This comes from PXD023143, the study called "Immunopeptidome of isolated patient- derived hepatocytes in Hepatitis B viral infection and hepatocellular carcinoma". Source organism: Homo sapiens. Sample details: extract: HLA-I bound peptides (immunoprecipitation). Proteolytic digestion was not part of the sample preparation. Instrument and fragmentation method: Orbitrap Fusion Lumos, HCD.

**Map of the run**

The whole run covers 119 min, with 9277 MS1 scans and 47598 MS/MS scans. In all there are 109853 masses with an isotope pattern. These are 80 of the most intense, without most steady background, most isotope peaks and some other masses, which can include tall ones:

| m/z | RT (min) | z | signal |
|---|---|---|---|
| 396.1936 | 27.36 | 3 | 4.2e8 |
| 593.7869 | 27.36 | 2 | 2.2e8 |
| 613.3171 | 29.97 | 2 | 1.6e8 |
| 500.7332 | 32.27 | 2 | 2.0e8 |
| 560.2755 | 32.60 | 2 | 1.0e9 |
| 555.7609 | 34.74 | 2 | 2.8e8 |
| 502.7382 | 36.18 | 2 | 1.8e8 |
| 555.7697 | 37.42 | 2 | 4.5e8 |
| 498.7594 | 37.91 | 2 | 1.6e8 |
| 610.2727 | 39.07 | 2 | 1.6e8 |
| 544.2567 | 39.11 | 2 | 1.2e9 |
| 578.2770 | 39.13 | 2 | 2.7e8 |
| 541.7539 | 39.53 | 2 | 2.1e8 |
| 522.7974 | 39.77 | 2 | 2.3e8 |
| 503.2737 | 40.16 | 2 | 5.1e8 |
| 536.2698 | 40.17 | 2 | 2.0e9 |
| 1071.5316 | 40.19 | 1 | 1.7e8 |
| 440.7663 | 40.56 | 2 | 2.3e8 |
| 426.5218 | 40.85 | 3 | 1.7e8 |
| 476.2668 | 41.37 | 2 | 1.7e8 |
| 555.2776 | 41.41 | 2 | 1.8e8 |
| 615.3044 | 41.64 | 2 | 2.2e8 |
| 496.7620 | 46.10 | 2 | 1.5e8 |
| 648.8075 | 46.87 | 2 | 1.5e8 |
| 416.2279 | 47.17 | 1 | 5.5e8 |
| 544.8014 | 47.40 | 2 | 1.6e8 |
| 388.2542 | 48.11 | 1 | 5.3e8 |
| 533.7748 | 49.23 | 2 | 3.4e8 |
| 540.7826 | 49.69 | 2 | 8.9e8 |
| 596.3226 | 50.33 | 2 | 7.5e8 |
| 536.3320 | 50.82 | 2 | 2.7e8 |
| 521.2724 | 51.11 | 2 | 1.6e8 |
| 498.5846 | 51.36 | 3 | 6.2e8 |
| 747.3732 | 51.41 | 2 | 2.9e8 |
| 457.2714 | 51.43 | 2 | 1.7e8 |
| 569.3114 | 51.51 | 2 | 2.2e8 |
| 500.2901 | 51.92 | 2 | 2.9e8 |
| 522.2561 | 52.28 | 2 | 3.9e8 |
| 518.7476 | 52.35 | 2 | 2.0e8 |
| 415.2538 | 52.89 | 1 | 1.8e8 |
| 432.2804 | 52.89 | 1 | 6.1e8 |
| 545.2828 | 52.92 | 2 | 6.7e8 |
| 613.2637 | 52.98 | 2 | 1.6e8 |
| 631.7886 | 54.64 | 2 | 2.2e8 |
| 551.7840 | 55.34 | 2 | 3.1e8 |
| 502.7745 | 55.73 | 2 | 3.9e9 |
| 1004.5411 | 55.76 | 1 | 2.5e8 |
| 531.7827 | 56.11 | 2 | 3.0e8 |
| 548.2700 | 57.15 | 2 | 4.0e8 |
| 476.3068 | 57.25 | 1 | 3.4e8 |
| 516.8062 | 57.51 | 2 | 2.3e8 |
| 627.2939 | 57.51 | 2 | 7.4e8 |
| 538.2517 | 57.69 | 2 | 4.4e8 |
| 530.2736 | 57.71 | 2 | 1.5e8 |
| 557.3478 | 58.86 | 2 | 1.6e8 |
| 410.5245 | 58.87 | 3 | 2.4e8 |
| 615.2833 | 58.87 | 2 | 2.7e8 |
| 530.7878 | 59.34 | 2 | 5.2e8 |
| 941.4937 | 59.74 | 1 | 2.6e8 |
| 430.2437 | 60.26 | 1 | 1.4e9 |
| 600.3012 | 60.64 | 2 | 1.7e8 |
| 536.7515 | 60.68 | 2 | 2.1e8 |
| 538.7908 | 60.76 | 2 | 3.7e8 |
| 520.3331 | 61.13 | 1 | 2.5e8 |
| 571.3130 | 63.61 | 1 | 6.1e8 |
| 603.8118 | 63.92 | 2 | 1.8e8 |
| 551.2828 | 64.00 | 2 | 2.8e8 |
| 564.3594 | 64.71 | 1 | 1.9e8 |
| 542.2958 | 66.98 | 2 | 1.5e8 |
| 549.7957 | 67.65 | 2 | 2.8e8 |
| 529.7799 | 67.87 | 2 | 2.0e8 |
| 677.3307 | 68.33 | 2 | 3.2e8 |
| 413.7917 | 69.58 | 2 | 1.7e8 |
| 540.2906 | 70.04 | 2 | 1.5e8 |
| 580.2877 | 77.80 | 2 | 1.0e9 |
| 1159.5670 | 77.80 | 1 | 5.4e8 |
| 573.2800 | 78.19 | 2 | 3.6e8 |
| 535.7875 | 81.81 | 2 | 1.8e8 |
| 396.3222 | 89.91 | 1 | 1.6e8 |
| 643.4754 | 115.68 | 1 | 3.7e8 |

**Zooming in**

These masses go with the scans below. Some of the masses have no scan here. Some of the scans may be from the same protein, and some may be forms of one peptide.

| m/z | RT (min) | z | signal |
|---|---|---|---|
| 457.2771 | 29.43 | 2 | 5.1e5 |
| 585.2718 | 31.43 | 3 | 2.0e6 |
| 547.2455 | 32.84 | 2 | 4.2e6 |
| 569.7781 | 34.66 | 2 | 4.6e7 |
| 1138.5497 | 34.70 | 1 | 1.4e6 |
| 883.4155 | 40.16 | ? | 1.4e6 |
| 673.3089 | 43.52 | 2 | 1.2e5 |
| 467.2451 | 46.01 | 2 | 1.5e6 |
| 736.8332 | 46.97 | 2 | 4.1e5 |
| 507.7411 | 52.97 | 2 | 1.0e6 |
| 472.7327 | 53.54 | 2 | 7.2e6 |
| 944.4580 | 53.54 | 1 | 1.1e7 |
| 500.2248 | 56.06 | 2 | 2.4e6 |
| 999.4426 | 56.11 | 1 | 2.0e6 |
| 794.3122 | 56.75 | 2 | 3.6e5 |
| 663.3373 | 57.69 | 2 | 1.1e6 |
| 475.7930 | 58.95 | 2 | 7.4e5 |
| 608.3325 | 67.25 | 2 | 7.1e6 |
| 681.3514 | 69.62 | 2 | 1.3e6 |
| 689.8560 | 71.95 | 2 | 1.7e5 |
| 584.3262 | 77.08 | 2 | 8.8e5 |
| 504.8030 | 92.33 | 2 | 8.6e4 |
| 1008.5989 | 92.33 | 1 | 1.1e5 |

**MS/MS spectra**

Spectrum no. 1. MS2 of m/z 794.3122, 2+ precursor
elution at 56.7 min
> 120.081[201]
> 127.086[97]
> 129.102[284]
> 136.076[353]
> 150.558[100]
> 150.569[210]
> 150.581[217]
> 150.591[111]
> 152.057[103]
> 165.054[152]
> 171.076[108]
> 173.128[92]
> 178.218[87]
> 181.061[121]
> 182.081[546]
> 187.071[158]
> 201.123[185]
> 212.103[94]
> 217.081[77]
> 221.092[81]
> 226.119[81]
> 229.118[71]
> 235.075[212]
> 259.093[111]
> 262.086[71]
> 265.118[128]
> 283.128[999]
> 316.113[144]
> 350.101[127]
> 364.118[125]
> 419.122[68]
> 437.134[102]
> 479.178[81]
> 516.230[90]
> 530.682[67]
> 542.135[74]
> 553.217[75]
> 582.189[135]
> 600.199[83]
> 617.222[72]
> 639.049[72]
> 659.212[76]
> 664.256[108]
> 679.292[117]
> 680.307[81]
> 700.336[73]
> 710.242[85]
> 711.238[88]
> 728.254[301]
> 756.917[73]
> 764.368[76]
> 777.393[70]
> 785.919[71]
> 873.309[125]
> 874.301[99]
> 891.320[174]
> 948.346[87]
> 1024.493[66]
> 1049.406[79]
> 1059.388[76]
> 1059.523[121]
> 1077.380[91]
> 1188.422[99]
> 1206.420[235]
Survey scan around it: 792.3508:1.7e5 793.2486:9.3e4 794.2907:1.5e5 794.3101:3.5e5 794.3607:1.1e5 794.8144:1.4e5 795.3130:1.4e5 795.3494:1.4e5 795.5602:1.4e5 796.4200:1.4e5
Marked peaks: 283.13 = y(2), 182.08 = y(1), 136.08 = immonium Y, 728.25 = b(6), 1206.42 = b(10), 235.08 = b(2), 201.12 = internal-VT, 891.32 = b(7), 187.07 = internal-GE, 316.11 = internal-GEE, 582.19 = b(5)-H2O, 265.12 = y(2)-H2O, 350.10 = b(3), 873.31 = b(7)-H2O, 679.29 = y(6)-H2O, 259.09 = internal-EE, 664.26 = b(6)-CH4SO, 171.08 = b(2)-CH4SO, 437.13 = b(4), 1188.42 = b(10)-H2O, 874.30 = b(7)-NH3, 173.13 = internal-VT-CO, 1077.38 = b(9), 948.35 = b(8), 710.24 = b(6)-H2O, 600.20 = b(5), 221.09 = internal-YG, 479.18 = internal-YGEE, 229.12 = internal-EV, 419.12 = b(4)-H2O
Top candidate: M(ox)SDSYQYGEEVTY (prob. 99%)
Source protein: Complement factor H (CFH, P08603)

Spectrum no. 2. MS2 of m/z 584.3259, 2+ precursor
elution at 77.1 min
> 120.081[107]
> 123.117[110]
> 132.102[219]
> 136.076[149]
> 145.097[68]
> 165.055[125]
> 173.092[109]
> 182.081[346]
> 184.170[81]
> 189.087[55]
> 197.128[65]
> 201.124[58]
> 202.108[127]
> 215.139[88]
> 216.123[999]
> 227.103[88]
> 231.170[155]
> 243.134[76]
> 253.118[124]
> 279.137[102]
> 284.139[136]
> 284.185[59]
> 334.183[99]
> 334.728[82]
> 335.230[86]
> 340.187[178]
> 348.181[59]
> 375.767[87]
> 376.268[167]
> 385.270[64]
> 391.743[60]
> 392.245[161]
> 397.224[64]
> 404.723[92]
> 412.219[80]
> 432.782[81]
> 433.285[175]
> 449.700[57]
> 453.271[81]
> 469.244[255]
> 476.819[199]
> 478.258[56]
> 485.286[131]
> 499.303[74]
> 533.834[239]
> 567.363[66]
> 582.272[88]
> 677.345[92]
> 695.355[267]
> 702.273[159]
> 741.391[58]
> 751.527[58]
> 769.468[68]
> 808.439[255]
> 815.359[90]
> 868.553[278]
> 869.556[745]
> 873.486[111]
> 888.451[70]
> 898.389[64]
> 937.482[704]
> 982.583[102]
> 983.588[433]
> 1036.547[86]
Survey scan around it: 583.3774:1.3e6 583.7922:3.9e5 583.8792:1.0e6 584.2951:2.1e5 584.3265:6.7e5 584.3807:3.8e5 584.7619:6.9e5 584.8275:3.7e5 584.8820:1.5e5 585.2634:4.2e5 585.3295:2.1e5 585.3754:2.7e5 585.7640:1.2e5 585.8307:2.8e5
Marked peaks: 937.48 = b(8), 695.36 = b(6), 808.44 = b(7), 469.24 = b(8)^2, 132.10 = y(1), 231.17 = y(2), 873.49 = b(8)-CH4SO, 677.35 = b(6)-H2O, 404.72 = b(7)^2, 582.27 = b(5), 1036.55 = b(9), 348.18 = b(6)^2
Top candidate: M(ox)PIHSIIEVL (prob. 99%)
Source protein: PRAME family member 7 (PRAMEF7, Q5VXH5) (or a close relative)

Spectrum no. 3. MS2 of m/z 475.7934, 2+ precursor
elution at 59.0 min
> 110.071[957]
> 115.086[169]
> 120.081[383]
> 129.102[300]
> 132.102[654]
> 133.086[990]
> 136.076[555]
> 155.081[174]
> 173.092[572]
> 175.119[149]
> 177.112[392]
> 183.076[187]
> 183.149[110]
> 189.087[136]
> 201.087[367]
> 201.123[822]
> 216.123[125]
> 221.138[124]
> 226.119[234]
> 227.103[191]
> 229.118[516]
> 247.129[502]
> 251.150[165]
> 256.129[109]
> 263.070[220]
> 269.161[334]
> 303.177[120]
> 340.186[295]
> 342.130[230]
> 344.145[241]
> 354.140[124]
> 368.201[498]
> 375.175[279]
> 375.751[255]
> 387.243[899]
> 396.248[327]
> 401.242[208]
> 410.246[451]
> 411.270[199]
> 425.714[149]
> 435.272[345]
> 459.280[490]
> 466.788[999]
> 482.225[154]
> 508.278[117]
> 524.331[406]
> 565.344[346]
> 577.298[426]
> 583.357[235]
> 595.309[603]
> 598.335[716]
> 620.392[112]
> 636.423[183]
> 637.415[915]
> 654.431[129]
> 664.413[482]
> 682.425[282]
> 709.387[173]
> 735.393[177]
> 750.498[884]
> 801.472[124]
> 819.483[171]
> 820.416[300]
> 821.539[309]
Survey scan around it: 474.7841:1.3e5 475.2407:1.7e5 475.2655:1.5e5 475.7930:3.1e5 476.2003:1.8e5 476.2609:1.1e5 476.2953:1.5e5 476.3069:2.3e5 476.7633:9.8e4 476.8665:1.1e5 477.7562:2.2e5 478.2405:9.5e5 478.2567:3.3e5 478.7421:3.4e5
Marked peaks: 466.79 = p-H2O^2, 110.07 = immonium H, 637.42 = y(5), 750.50 = y(6), 132.10 = y(1), 173.09 = a(2), 664.41 = b(6)-H2O, 410.25 = b(7)^2, 524.33 = y(4), 201.09 = b(2), 565.34 = b(5)-H2O, 269.16 = y(2), 821.54 = y(7), 682.43 = b(6), 375.75 = y(6)^2, 583.36 = b(5), 401.24 = b(7)-H2O^2, 411.27 = y(7)^2, 183.08 = b(2)-H2O, 819.48 = b(7), 251.15 = y(2)-H2O, 654.43 = a(6), 801.47 = b(7)-H2O, 620.39 = y(5)-NH3
Top candidate: EALLRVHL (prob. 65%); alternatively EALLRHVL (prob. 10%)
These differ by one swap of neighbours.

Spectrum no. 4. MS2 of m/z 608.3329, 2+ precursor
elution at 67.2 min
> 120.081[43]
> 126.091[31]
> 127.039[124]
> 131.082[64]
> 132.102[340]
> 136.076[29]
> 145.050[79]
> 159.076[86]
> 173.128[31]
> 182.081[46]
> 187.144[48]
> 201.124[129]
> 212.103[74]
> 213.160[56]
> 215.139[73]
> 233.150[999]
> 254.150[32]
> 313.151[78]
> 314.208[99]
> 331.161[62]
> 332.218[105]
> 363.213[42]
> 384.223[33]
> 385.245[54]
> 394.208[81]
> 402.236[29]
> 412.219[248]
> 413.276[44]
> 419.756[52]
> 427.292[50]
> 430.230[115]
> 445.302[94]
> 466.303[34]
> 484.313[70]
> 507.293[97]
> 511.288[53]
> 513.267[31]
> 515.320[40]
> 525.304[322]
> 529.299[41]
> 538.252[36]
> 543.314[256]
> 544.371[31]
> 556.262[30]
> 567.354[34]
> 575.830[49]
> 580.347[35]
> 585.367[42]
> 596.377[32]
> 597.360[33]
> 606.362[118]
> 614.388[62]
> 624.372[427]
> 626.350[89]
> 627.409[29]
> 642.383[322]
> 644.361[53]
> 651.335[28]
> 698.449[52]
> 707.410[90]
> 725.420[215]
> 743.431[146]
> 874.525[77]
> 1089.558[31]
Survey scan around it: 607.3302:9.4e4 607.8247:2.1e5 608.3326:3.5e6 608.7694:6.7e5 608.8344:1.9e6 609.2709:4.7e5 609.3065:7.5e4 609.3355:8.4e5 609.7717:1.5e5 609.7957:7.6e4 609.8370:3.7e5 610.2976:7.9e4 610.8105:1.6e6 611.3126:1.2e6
Marked peaks: no ion series assigned
Top candidate: no reliable match

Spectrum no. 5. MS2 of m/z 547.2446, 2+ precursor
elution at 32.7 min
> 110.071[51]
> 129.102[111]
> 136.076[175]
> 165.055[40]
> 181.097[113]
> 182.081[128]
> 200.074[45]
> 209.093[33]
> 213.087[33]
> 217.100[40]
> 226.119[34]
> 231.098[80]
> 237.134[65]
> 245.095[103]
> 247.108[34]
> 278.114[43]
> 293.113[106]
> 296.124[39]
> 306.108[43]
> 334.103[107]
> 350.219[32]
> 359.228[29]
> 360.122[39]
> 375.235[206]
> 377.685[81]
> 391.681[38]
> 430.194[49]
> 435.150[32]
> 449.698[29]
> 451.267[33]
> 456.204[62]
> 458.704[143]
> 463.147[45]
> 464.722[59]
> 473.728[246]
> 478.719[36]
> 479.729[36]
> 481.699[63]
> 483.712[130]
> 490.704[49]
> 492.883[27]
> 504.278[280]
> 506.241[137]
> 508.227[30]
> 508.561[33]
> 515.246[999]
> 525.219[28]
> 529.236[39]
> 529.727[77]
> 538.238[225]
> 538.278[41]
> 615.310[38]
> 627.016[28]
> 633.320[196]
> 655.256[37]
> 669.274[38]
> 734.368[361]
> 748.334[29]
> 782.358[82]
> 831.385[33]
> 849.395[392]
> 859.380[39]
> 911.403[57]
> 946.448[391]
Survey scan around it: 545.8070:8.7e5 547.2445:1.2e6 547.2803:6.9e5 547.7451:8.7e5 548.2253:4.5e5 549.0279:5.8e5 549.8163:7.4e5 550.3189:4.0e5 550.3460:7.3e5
Marked peaks: 515.25 = p-CH4SO^2, 849.40 = y(7), 946.45 = y(8), 734.37 = y(6), 504.28 = y(4), 473.73 = y(8)^2, 538.24 = p-H2O^2, 375.24 = y(3), 633.32 = y(5), 181.10 = b(2)-CH4SO, 245.10 = b(2), 231.10 = internal-TE, 481.70 = b(8)^2, 464.72 = y(8)-H2O^2, 217.10 = a(2), 360.12 = b(3), 296.12 = b(3)-CH4SO, 615.31 = y(5)-H2O, 655.26 = b(6)-CH4SO, 831.39 = y(7)-H2O, 213.09 = internal-PD
Top candidate: M(ox)PDTEESRL (prob. 99%)
Source protein: Rho guanine nucleotide exchange factor TIAM1 (TIAM1, Q13009)
Likely co-fragmented peptide: YSHHSGLEY, 2+, precursor 546.74. Ions: 182.08 = y(1), 525.22 = b(4), 669.27 = b(6), 782.36 = b(7), 911.40 = b(8)

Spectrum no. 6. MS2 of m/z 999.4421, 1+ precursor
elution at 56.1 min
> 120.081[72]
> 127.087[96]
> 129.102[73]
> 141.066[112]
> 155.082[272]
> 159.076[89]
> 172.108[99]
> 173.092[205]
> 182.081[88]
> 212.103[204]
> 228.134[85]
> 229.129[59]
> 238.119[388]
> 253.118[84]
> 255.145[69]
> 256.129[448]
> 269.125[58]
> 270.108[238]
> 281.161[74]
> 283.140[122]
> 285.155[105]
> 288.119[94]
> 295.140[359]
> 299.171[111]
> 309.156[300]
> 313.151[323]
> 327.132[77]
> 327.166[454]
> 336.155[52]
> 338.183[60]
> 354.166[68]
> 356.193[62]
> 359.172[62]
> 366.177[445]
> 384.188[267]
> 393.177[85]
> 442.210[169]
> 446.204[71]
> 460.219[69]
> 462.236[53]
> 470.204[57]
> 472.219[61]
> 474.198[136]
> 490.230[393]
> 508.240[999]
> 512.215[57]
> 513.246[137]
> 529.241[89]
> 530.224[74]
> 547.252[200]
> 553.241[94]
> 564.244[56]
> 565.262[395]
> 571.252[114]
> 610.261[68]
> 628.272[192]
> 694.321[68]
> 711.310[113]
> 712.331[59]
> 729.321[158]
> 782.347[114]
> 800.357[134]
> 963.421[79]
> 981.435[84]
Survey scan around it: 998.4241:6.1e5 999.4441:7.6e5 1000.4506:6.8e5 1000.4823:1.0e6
Marked peaks: 508.24 = y(5), 327.17 = internal-PGTA, 256.13 = internal-PGT, 565.26 = y(6), 490.23 = y(5)-H2O, 238.12 = internal-PGT-H2O, 313.15 = internal-GPGT, 212.10 = internal-GPG, 547.25 = y(6)-H2O, 628.27 = b(7)-H2O, 729.32 = b(8)-H2O, 474.20 = b(5)-H2O, 800.36 = b(9)-H2O, 571.25 = b(6)-H2O, 288.12 = b(3), 159.08 = b(2), 182.08 = y(1), 393.18 = y(4)-H2O, 253.12 = y(2), 981.44 = p-H2O, 120.08 = immonium F, 354.17 = y(3), 694.32 = y(7)-H2O, 359.17 = internal-FGPG, 712.33 = y(7), 336.16 = y(3)-H2O
Top candidate: GTEFGPGTAY (prob. 99%)
Source protein: Endophilin-B1 (SH3GLB1, Q9Y371)

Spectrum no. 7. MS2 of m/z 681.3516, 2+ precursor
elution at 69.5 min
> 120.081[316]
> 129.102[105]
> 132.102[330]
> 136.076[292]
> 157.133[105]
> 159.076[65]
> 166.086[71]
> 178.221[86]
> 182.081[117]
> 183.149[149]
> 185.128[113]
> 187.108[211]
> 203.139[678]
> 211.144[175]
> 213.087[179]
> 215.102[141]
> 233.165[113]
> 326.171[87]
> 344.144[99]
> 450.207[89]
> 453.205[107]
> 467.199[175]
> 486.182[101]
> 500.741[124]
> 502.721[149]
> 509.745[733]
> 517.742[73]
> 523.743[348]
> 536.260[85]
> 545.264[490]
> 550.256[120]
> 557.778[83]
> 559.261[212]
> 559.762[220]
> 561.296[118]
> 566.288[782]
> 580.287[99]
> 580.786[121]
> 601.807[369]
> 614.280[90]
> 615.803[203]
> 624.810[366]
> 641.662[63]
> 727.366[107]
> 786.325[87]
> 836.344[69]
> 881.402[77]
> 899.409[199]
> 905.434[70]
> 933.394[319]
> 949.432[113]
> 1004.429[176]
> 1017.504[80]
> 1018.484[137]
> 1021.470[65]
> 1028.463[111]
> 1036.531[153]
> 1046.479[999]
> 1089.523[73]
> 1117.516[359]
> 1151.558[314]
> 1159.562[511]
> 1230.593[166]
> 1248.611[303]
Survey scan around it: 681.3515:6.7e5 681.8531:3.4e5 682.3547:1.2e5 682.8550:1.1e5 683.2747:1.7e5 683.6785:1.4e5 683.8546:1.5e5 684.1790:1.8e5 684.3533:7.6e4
Marked peaks: 1046.48 = b(10), 203.14 = y(2), 1159.56 = b(11), 624.81 = y(12)^2, 523.74 = b(10)^2, 132.10 = y(1), 120.08 = immonium F, 1151.56 = y(11), 1248.61 = y(12), 615.80 = b(12)^2, 899.41 = b(9), 213.09 = internal-PD, 211.14 = b(2), 1230.59 = b(12), 1036.53 = y(10), 183.15 = a(2), 1018.48 = a(10), 580.79 = b(11)^2 13C, 185.13 = y(2)-H2O, 1028.46 = b(10)-H2O, 727.37 = b(7), 486.18 = internal-PDGSE, 580.29 = b(11)^2, 614.28 = internal-PDGSEK, 450.21 = b(9)^2, 326.17 = b(3), 881.40 = b(9)-H2O
Top candidate: IPDGSEKGDFIAL (prob. 99%)
Source protein: Hexokinase-1 (HK1, P19367)

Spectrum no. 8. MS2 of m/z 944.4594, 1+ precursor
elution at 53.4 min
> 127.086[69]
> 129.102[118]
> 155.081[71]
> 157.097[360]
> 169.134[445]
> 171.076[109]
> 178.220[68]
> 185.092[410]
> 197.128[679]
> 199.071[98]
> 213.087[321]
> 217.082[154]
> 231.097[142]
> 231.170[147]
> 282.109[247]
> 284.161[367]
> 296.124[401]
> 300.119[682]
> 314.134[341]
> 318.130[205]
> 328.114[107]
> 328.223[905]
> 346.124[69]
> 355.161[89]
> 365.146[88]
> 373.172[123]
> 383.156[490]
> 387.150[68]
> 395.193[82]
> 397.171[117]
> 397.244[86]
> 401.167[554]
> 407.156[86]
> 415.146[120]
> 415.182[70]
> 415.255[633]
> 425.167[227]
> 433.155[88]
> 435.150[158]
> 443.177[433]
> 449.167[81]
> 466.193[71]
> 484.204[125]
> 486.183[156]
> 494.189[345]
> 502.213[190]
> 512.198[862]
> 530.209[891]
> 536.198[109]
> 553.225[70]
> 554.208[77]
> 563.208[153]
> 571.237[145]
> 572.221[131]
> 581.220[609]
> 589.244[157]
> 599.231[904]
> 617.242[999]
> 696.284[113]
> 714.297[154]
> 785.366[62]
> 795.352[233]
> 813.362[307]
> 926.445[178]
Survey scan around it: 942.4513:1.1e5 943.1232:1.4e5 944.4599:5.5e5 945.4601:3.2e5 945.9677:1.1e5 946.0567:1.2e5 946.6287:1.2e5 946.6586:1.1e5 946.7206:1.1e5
Marked peaks: 617.24 = b(6), 328.22 = y(3), 599.23 = b(6)-H2O, 530.21 = b(5), 512.20 = b(5)-H2O, 300.12 = b(3), 197.13 = internal-PV, 415.26 = y(4), 401.17 = b(4), 383.16 = b(4)-H2O, 169.13 = internal-PV-CO, 443.18 = internal-PDTE, 185.09 = b(2), 296.12 = internal-PDT-H2O, 284.16 = internal-SPV, 157.10 = a(2), 314.13 = internal-PDT, 213.09 = internal-PD, 813.36 = b(8), 795.35 = b(8)-H2O, 318.13 = internal-TES, 502.21 = a(5), 926.45 = p-H2O, 589.24 = a(6), 217.08 = internal-DT, 714.30 = b(7), 231.17 = y(2), 231.10 = internal-TE, 373.17 = a(4), 696.28 = b(7)-H2O, 328.11 = internal-DTE-H2O, 199.07 = internal-DT-H2O, 433.16 = internal-DTES, 397.24 = y(4)-H2O, 415.18 = internal-TESP, 346.12 = internal-DTE, 785.37 = a(8)
Top candidate: SPDTESPVL (prob. 99%)
Source protein: Pericentriolar material 1 protein (PCM1, Q15154)

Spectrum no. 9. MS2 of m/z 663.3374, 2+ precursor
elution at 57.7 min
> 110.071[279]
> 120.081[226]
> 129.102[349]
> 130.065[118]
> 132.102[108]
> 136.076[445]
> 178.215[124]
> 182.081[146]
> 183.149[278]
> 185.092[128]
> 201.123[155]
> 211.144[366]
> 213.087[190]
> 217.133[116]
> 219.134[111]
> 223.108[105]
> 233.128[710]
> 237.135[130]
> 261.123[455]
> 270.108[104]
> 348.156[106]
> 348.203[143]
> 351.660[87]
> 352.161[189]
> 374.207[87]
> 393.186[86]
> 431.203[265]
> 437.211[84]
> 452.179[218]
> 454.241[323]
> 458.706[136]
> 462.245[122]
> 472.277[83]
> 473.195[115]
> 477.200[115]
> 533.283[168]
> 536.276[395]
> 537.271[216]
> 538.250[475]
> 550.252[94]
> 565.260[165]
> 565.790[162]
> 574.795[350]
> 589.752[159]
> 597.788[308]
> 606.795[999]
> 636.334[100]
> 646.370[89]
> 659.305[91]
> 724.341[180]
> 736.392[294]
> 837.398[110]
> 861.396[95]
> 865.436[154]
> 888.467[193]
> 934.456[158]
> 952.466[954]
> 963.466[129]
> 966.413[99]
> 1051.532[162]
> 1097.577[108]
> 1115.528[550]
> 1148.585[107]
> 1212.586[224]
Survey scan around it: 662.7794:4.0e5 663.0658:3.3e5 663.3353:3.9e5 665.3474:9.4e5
Marked peaks: 606.80 = y(10)^2, 952.47 = y(8), 1115.53 = y(9), 136.08 = immonium Y, 536.28 = y(4), 211.14 = b(2), 574.80 = y(10)-CH4SO^2, 597.79 = b(10)^2, 736.39 = y(6), 183.15 = a(2), 1212.59 = y(10), 888.47 = y(8)-CH4SO, 1051.53 = y(9)-CH4SO, 934.46 = y(8)-H2O, 865.44 = y(7), 477.20 = internal-PYSE, 132.10 = y(1), 1148.59 = y(10)-CH4SO, 348.16 = internal-PYS, 659.31 = b(6)-H2O, 374.21 = b(3), 472.28 = y(4)-CH4SO
Top candidate: IPYSESIKEM(ox)L (prob. 99%)
Source protein: E3 ubiquitin-protein ligase UBR2 (UBR2, Q8IWV8)

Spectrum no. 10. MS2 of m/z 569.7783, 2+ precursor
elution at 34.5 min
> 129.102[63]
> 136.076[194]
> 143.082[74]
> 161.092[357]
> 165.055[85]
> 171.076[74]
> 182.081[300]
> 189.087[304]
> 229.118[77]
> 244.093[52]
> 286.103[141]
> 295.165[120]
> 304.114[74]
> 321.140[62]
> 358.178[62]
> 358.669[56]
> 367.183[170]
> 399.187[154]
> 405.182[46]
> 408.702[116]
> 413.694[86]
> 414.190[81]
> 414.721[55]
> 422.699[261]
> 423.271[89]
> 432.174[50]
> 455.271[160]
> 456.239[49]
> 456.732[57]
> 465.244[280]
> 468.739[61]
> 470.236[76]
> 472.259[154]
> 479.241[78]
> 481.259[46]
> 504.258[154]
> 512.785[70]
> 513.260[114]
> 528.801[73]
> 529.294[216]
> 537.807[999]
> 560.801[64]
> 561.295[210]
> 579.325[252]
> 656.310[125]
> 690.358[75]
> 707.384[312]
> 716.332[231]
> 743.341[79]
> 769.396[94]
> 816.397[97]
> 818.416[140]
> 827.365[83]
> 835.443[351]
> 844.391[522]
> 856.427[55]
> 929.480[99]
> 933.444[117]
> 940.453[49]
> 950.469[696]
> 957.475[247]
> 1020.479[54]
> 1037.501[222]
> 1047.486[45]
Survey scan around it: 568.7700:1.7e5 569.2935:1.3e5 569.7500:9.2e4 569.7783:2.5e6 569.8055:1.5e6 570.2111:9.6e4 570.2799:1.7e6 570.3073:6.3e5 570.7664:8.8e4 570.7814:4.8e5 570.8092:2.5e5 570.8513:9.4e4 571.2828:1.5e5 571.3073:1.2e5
Marked peaks: 950.47 = y(7), 844.39 = b(7), 161.09 = a(2), 835.44 = y(6), 707.38 = y(5), 189.09 = b(2), 182.08 = y(1), 422.70 = b(7)^2, 579.33 = y(4), 957.48 = b(8), 716.33 = b(6), 1037.50 = y(8), 136.08 = immonium Y, 286.10 = b(3)-H2O, 818.42 = y(6)-NH3, 295.17 = y(2), 933.44 = y(7)-NH3, 929.48 = a(8), 816.40 = a(7), 413.69 = b(7)-H2O^2, 827.37 = b(7)-NH3, 414.19 = b(7)-NH3^2, 479.24 = b(8)^2, 470.24 = b(8)-H2O^2, 690.36 = y(5)-NH3, 304.11 = b(3), 171.08 = b(2)-H2O, 358.67 = b(6)^2, 1020.48 = y(8)-NH3, 244.09 = internal-DQ, 432.17 = b(4), 940.45 = b(8)-NH3
Top candidate: TSDQQRQLY (prob. 99%)
Source protein: Occludin (OCLN, Q16625)

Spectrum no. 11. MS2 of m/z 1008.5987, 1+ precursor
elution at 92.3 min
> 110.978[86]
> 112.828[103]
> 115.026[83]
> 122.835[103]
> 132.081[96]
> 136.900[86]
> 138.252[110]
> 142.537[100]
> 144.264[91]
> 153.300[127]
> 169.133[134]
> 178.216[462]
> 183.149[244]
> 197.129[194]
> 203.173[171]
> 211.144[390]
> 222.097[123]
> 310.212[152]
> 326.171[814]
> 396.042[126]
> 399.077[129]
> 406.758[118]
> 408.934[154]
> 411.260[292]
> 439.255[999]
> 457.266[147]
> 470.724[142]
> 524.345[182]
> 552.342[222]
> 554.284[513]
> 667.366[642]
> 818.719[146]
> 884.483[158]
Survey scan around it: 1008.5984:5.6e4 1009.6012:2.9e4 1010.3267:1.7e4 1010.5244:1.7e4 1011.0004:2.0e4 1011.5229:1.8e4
Marked peaks: 439.26 = b(4), 326.17 = internal-PVE, 667.37 = b(6), 554.28 = internal-PVEID, 211.14 = b(2), 411.26 = a(4), 183.15 = a(2), 552.34 = b(5), 524.35 = a(5), 310.21 = b(3), 457.27 = y(4)
Top candidate: LPVEIDPLI (prob. 99%)
Source protein: Lipopolysaccharide-responsive and beige-like anchor protein (LRBA, P50851)

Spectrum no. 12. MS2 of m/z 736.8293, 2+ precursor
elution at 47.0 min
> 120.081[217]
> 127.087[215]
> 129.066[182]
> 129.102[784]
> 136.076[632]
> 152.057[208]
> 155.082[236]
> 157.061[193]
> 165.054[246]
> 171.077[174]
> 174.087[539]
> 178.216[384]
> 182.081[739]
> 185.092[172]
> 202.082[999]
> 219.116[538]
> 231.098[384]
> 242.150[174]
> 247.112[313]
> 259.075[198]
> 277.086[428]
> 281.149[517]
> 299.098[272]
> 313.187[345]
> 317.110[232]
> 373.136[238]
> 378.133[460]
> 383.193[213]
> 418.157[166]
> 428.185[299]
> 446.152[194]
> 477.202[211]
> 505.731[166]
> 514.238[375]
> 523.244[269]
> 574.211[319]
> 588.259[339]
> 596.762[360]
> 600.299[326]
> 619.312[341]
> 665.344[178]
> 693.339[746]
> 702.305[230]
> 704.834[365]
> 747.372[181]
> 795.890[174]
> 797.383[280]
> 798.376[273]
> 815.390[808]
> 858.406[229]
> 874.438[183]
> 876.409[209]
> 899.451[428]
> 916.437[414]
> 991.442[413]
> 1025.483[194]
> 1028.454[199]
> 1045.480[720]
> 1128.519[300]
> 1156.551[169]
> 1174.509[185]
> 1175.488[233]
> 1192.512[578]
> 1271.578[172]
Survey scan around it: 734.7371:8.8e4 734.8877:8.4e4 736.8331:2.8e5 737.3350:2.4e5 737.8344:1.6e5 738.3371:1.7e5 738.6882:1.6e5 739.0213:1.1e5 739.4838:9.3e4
Marked peaks: 202.08 = b(2), 815.39 = b(7), 182.08 = y(1), 1045.48 = b(9), 136.08 = immonium Y, 1192.51 = b(10), 174.09 = a(2), 219.12 = internal-M(ox)V-CO, 281.15 = y(2), 378.13 = internal-TEM(ox), 899.45 = y(7), 277.09 = internal-EM(ox), 916.44 = b(8), 231.10 = internal-TE, 514.24 = b(9)-H2O^2, 704.83 = p-CH4SO^2, 596.76 = b(10)^2, 574.21 = b(5), 247.11 = internal-M(ox)V, 1128.52 = b(10)-CH4SO, 428.19 = y(3), 797.38 = b(7)-H2O, 299.10 = b(3)-H2O, 523.24 = b(9)^2, 373.14 = internal-DEQ, 1175.49 = b(10)-NH3, 317.11 = b(3), 702.31 = b(6), 477.20 = internal-TEM(ox)V, 1028.45 = b(9)-NH3, 259.08 = internal-EM(ox)-H2O, 446.15 = b(4), 1174.51 = b(10)-H2O, 1271.58 = y(10), 1156.55 = y(9), 418.16 = a(4)
Top candidate: NSDEQKITEM(ox)VY (prob. 99%)
Source protein: Lipopolysaccharide-responsive and beige-like anchor protein (LRBA, P50851)

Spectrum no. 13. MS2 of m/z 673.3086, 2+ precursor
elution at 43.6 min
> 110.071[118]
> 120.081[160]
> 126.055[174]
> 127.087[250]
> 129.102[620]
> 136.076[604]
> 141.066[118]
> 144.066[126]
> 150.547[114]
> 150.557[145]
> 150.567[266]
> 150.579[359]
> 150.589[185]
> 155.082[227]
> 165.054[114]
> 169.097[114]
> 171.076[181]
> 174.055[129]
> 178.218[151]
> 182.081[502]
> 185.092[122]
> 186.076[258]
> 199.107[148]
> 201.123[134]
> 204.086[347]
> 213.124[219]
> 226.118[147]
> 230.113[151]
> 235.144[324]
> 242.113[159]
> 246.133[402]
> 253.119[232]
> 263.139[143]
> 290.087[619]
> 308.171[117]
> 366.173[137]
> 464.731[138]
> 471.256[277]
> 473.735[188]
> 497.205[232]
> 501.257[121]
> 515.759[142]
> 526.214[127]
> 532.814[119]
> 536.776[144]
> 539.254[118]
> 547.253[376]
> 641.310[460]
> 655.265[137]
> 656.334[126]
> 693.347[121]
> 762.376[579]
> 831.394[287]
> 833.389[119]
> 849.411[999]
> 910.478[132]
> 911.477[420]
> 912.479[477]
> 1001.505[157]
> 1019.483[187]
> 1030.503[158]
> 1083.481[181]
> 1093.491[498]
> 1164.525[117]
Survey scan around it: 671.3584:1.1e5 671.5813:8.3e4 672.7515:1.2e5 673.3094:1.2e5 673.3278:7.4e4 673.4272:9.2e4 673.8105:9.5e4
Marked peaks: 849.41 = b(7), 136.08 = immonium Y, 762.38 = b(6), 182.08 = y(1), 1093.49 = b(9), 641.31 = p-CH4SO^2, 547.25 = b(9)^2, 235.14 = a(2), 831.39 = b(7)-H2O, 253.12 = y(2), 497.21 = y(4), 473.74 = b(8)^2, 1019.48 = y(9)-CH4SO, 1083.48 = y(9), 263.14 = b(2), 464.73 = b(8)-H2O^2, 1164.53 = b(10)
Top candidate: YVERVDSPM(ox)AY (prob. 99%)
Source protein: Occludin (OCLN, Q16625)

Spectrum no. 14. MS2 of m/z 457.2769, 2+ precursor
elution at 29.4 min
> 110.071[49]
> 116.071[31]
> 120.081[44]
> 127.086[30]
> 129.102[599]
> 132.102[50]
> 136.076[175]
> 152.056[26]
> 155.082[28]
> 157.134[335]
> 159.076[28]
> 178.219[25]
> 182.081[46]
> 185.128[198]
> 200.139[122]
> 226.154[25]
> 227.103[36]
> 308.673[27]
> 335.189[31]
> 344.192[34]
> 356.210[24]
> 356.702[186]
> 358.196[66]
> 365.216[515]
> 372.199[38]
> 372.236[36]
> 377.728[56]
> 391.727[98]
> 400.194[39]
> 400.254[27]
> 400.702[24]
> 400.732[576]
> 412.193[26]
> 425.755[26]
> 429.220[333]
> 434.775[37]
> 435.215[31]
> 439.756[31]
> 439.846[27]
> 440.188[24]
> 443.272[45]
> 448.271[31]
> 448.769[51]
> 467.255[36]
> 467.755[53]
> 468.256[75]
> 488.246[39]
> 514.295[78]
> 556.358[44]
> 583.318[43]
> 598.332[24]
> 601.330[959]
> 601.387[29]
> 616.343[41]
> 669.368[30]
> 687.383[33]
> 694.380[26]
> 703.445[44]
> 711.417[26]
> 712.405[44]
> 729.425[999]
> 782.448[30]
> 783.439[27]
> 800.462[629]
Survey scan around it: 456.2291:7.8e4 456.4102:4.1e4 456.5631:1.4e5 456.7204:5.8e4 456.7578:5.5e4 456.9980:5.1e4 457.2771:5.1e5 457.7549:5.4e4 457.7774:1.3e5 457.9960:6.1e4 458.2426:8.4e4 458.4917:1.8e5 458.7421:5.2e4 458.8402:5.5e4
Marked peaks: 729.43 = y(6), 601.33 = y(5), 800.46 = y(7), 400.73 = y(7)^2, 365.22 = y(6)^2, 157.13 = a(2), 185.13 = b(2), 356.70 = y(6)-NH3^2, 200.14 = internal-AK, 391.73 = b(7)^2, 514.30 = y(4), 358.20 = y(3), 448.77 = p-NH3^2, 132.10 = y(1), 443.27 = internal-AKSR, 556.36 = b(5), 712.41 = y(6)-NH3, 583.32 = y(5)-H2O, 227.10 = internal-PE, 372.24 = internal-KSR, 448.27 = p-H2O^2, 782.45 = b(7), 783.44 = y(7)-NH3, 400.25 = b(4), 711.42 = y(6)-H2O, 356.21 = y(6)-H2O^2
Top candidate: LAKSRPEL (prob. 99%)
Source protein: E3 ubiquitin/ISG15 ligase TRIM25 (TRIM25, Q14258)

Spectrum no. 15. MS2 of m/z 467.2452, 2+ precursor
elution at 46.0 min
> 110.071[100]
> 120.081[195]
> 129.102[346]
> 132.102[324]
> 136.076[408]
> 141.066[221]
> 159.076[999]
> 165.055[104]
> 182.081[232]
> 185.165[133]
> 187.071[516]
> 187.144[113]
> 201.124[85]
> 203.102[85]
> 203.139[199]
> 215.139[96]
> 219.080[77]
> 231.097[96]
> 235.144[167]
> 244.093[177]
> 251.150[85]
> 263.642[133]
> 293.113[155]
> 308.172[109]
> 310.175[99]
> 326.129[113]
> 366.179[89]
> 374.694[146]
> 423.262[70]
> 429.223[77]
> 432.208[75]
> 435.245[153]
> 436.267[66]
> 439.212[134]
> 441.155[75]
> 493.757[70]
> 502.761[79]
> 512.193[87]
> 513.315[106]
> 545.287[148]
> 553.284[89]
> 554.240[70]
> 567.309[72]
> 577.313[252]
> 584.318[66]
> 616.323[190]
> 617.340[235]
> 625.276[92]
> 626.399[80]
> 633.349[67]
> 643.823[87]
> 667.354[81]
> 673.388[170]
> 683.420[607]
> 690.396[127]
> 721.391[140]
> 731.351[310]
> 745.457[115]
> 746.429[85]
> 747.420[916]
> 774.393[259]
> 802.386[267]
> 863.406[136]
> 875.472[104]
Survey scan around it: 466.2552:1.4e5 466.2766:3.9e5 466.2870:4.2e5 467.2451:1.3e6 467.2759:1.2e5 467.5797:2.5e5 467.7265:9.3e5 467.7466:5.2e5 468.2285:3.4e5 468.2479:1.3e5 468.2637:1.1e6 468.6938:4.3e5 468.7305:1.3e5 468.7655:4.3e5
Marked peaks: 159.08 = a(2), 747.42 = y(7), 683.42 = y(7)-CH4SO, 187.07 = b(2), 132.10 = y(1), 731.35 = b(7), 802.39 = b(8), 774.39 = a(8), 577.31 = y(5), 203.14 = y(2), 244.09 = b(3), 435.25 = p-CH4SO^2, 690.40 = y(6), 513.32 = y(5)-CH4SO, 366.18 = b(7)^2, 667.35 = b(7)-CH4SO, 626.40 = y(6)-CH4SO, 584.32 = b(6)
Top candidate: DAGIRAM(ox)AL (prob. 99%)
Source protein: Lipopolysaccharide-responsive and beige-like anchor protein (LRBA, P50851)

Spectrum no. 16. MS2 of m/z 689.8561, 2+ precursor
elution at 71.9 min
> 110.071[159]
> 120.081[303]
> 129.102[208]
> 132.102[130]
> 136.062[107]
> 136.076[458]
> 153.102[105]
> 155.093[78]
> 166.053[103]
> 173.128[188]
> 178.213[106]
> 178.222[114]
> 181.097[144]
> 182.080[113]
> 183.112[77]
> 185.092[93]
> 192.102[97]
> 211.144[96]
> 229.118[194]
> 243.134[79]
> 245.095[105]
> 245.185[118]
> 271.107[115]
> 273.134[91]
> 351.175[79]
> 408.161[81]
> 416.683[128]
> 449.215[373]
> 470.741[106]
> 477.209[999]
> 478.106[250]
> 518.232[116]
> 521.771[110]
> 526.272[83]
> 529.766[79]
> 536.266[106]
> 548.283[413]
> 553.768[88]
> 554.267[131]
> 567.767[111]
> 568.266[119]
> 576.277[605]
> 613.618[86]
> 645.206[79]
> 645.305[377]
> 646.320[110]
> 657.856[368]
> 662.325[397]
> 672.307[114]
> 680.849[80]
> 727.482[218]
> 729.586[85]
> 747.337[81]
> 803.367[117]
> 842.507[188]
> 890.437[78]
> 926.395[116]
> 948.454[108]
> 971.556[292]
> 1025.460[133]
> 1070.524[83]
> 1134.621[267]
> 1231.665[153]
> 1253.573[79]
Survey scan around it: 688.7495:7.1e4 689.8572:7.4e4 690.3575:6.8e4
Marked peaks: 136.08 = immonium Y, 657.86 = p-CH4SO^2, 971.56 = y(8), 1134.62 = y(9), 727.48 = y(6), 842.51 = y(7), 1231.67 = y(10), 181.10 = b(2)-CH4SO, 132.10 = y(1), 568.27 = b(9)^2 13C, 245.19 = y(2), 518.23 = b(8)^2, 567.77 = b(9)^2, 245.10 = b(2), 1070.52 = b(9)-CH4SO, 408.16 = b(3), 680.85 = p-H2O^2
Top candidate: M(ox)PYEDIRNVIL (prob. 99%)
Source protein: Protein diaphanous homolog 2 (DIAPH2, O60879)

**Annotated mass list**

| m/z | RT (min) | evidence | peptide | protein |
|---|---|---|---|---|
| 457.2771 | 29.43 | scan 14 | LAKSRPEL | TRIM25 |
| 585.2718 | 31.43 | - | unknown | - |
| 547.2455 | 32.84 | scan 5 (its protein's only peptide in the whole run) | M(ox)PDTEESRL | TIAM1 (rests on one peptide) |
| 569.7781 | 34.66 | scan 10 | TSDQQRQLY | OCLN |
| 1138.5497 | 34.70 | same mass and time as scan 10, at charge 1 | TSDQQRQLY | OCLN |
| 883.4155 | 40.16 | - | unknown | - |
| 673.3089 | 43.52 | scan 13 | YVERVDSPM(ox)AY | OCLN |
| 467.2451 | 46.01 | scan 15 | DAGIRAM(ox)AL | LRBA |
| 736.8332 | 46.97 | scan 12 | NSDEQKITEM(ox)VY | LRBA |
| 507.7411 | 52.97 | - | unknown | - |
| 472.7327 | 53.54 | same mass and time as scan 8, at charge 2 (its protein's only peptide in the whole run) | SPDTESPVL | PCM1 (rests on one peptide) |
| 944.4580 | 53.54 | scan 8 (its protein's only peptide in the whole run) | SPDTESPVL | PCM1 (rests on one peptide) |
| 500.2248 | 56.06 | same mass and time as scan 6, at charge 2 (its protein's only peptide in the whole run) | GTEFGPGTAY | SH3GLB1 (rests on one peptide) |
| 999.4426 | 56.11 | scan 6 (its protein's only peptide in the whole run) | GTEFGPGTAY | SH3GLB1 (rests on one peptide) |
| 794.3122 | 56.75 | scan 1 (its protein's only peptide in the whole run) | M(ox)SDSYQYGEEVTY | CFH (rests on one peptide) |
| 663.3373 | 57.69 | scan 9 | IPYSESIKEM(ox)L | UBR2 |
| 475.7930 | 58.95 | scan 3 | EALLRVHL (uncertain) | - |
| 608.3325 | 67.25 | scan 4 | unknown | - |
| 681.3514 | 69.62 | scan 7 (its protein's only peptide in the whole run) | IPDGSEKGDFIAL | HK1 (rests on one peptide) |
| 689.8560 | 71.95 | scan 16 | M(ox)PYEDIRNVIL | DIAPH2 |
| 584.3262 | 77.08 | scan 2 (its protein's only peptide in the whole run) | M(ox)PIHSIIEVL | PRAMEF7 (or a close relative) (rests on one peptide) |
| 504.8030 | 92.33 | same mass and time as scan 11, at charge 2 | LPVEIDPLI | LRBA |
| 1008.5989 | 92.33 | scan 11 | LPVEIDPLI | LRBA |

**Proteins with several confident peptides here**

- Scans 10 and 13: 2 peptides of Occludin (OCLN, Q16625). These scans cover residues 315-325 and 424-432 of its 522 residues.
- Scans 11, 12 and 15: 3 peptides of Lipopolysaccharide-responsive and beige-like anchor protein (LRBA, P50851). These scans cover residues 880-891, 2567-2575 and 2821-2829 of its 2863 residues.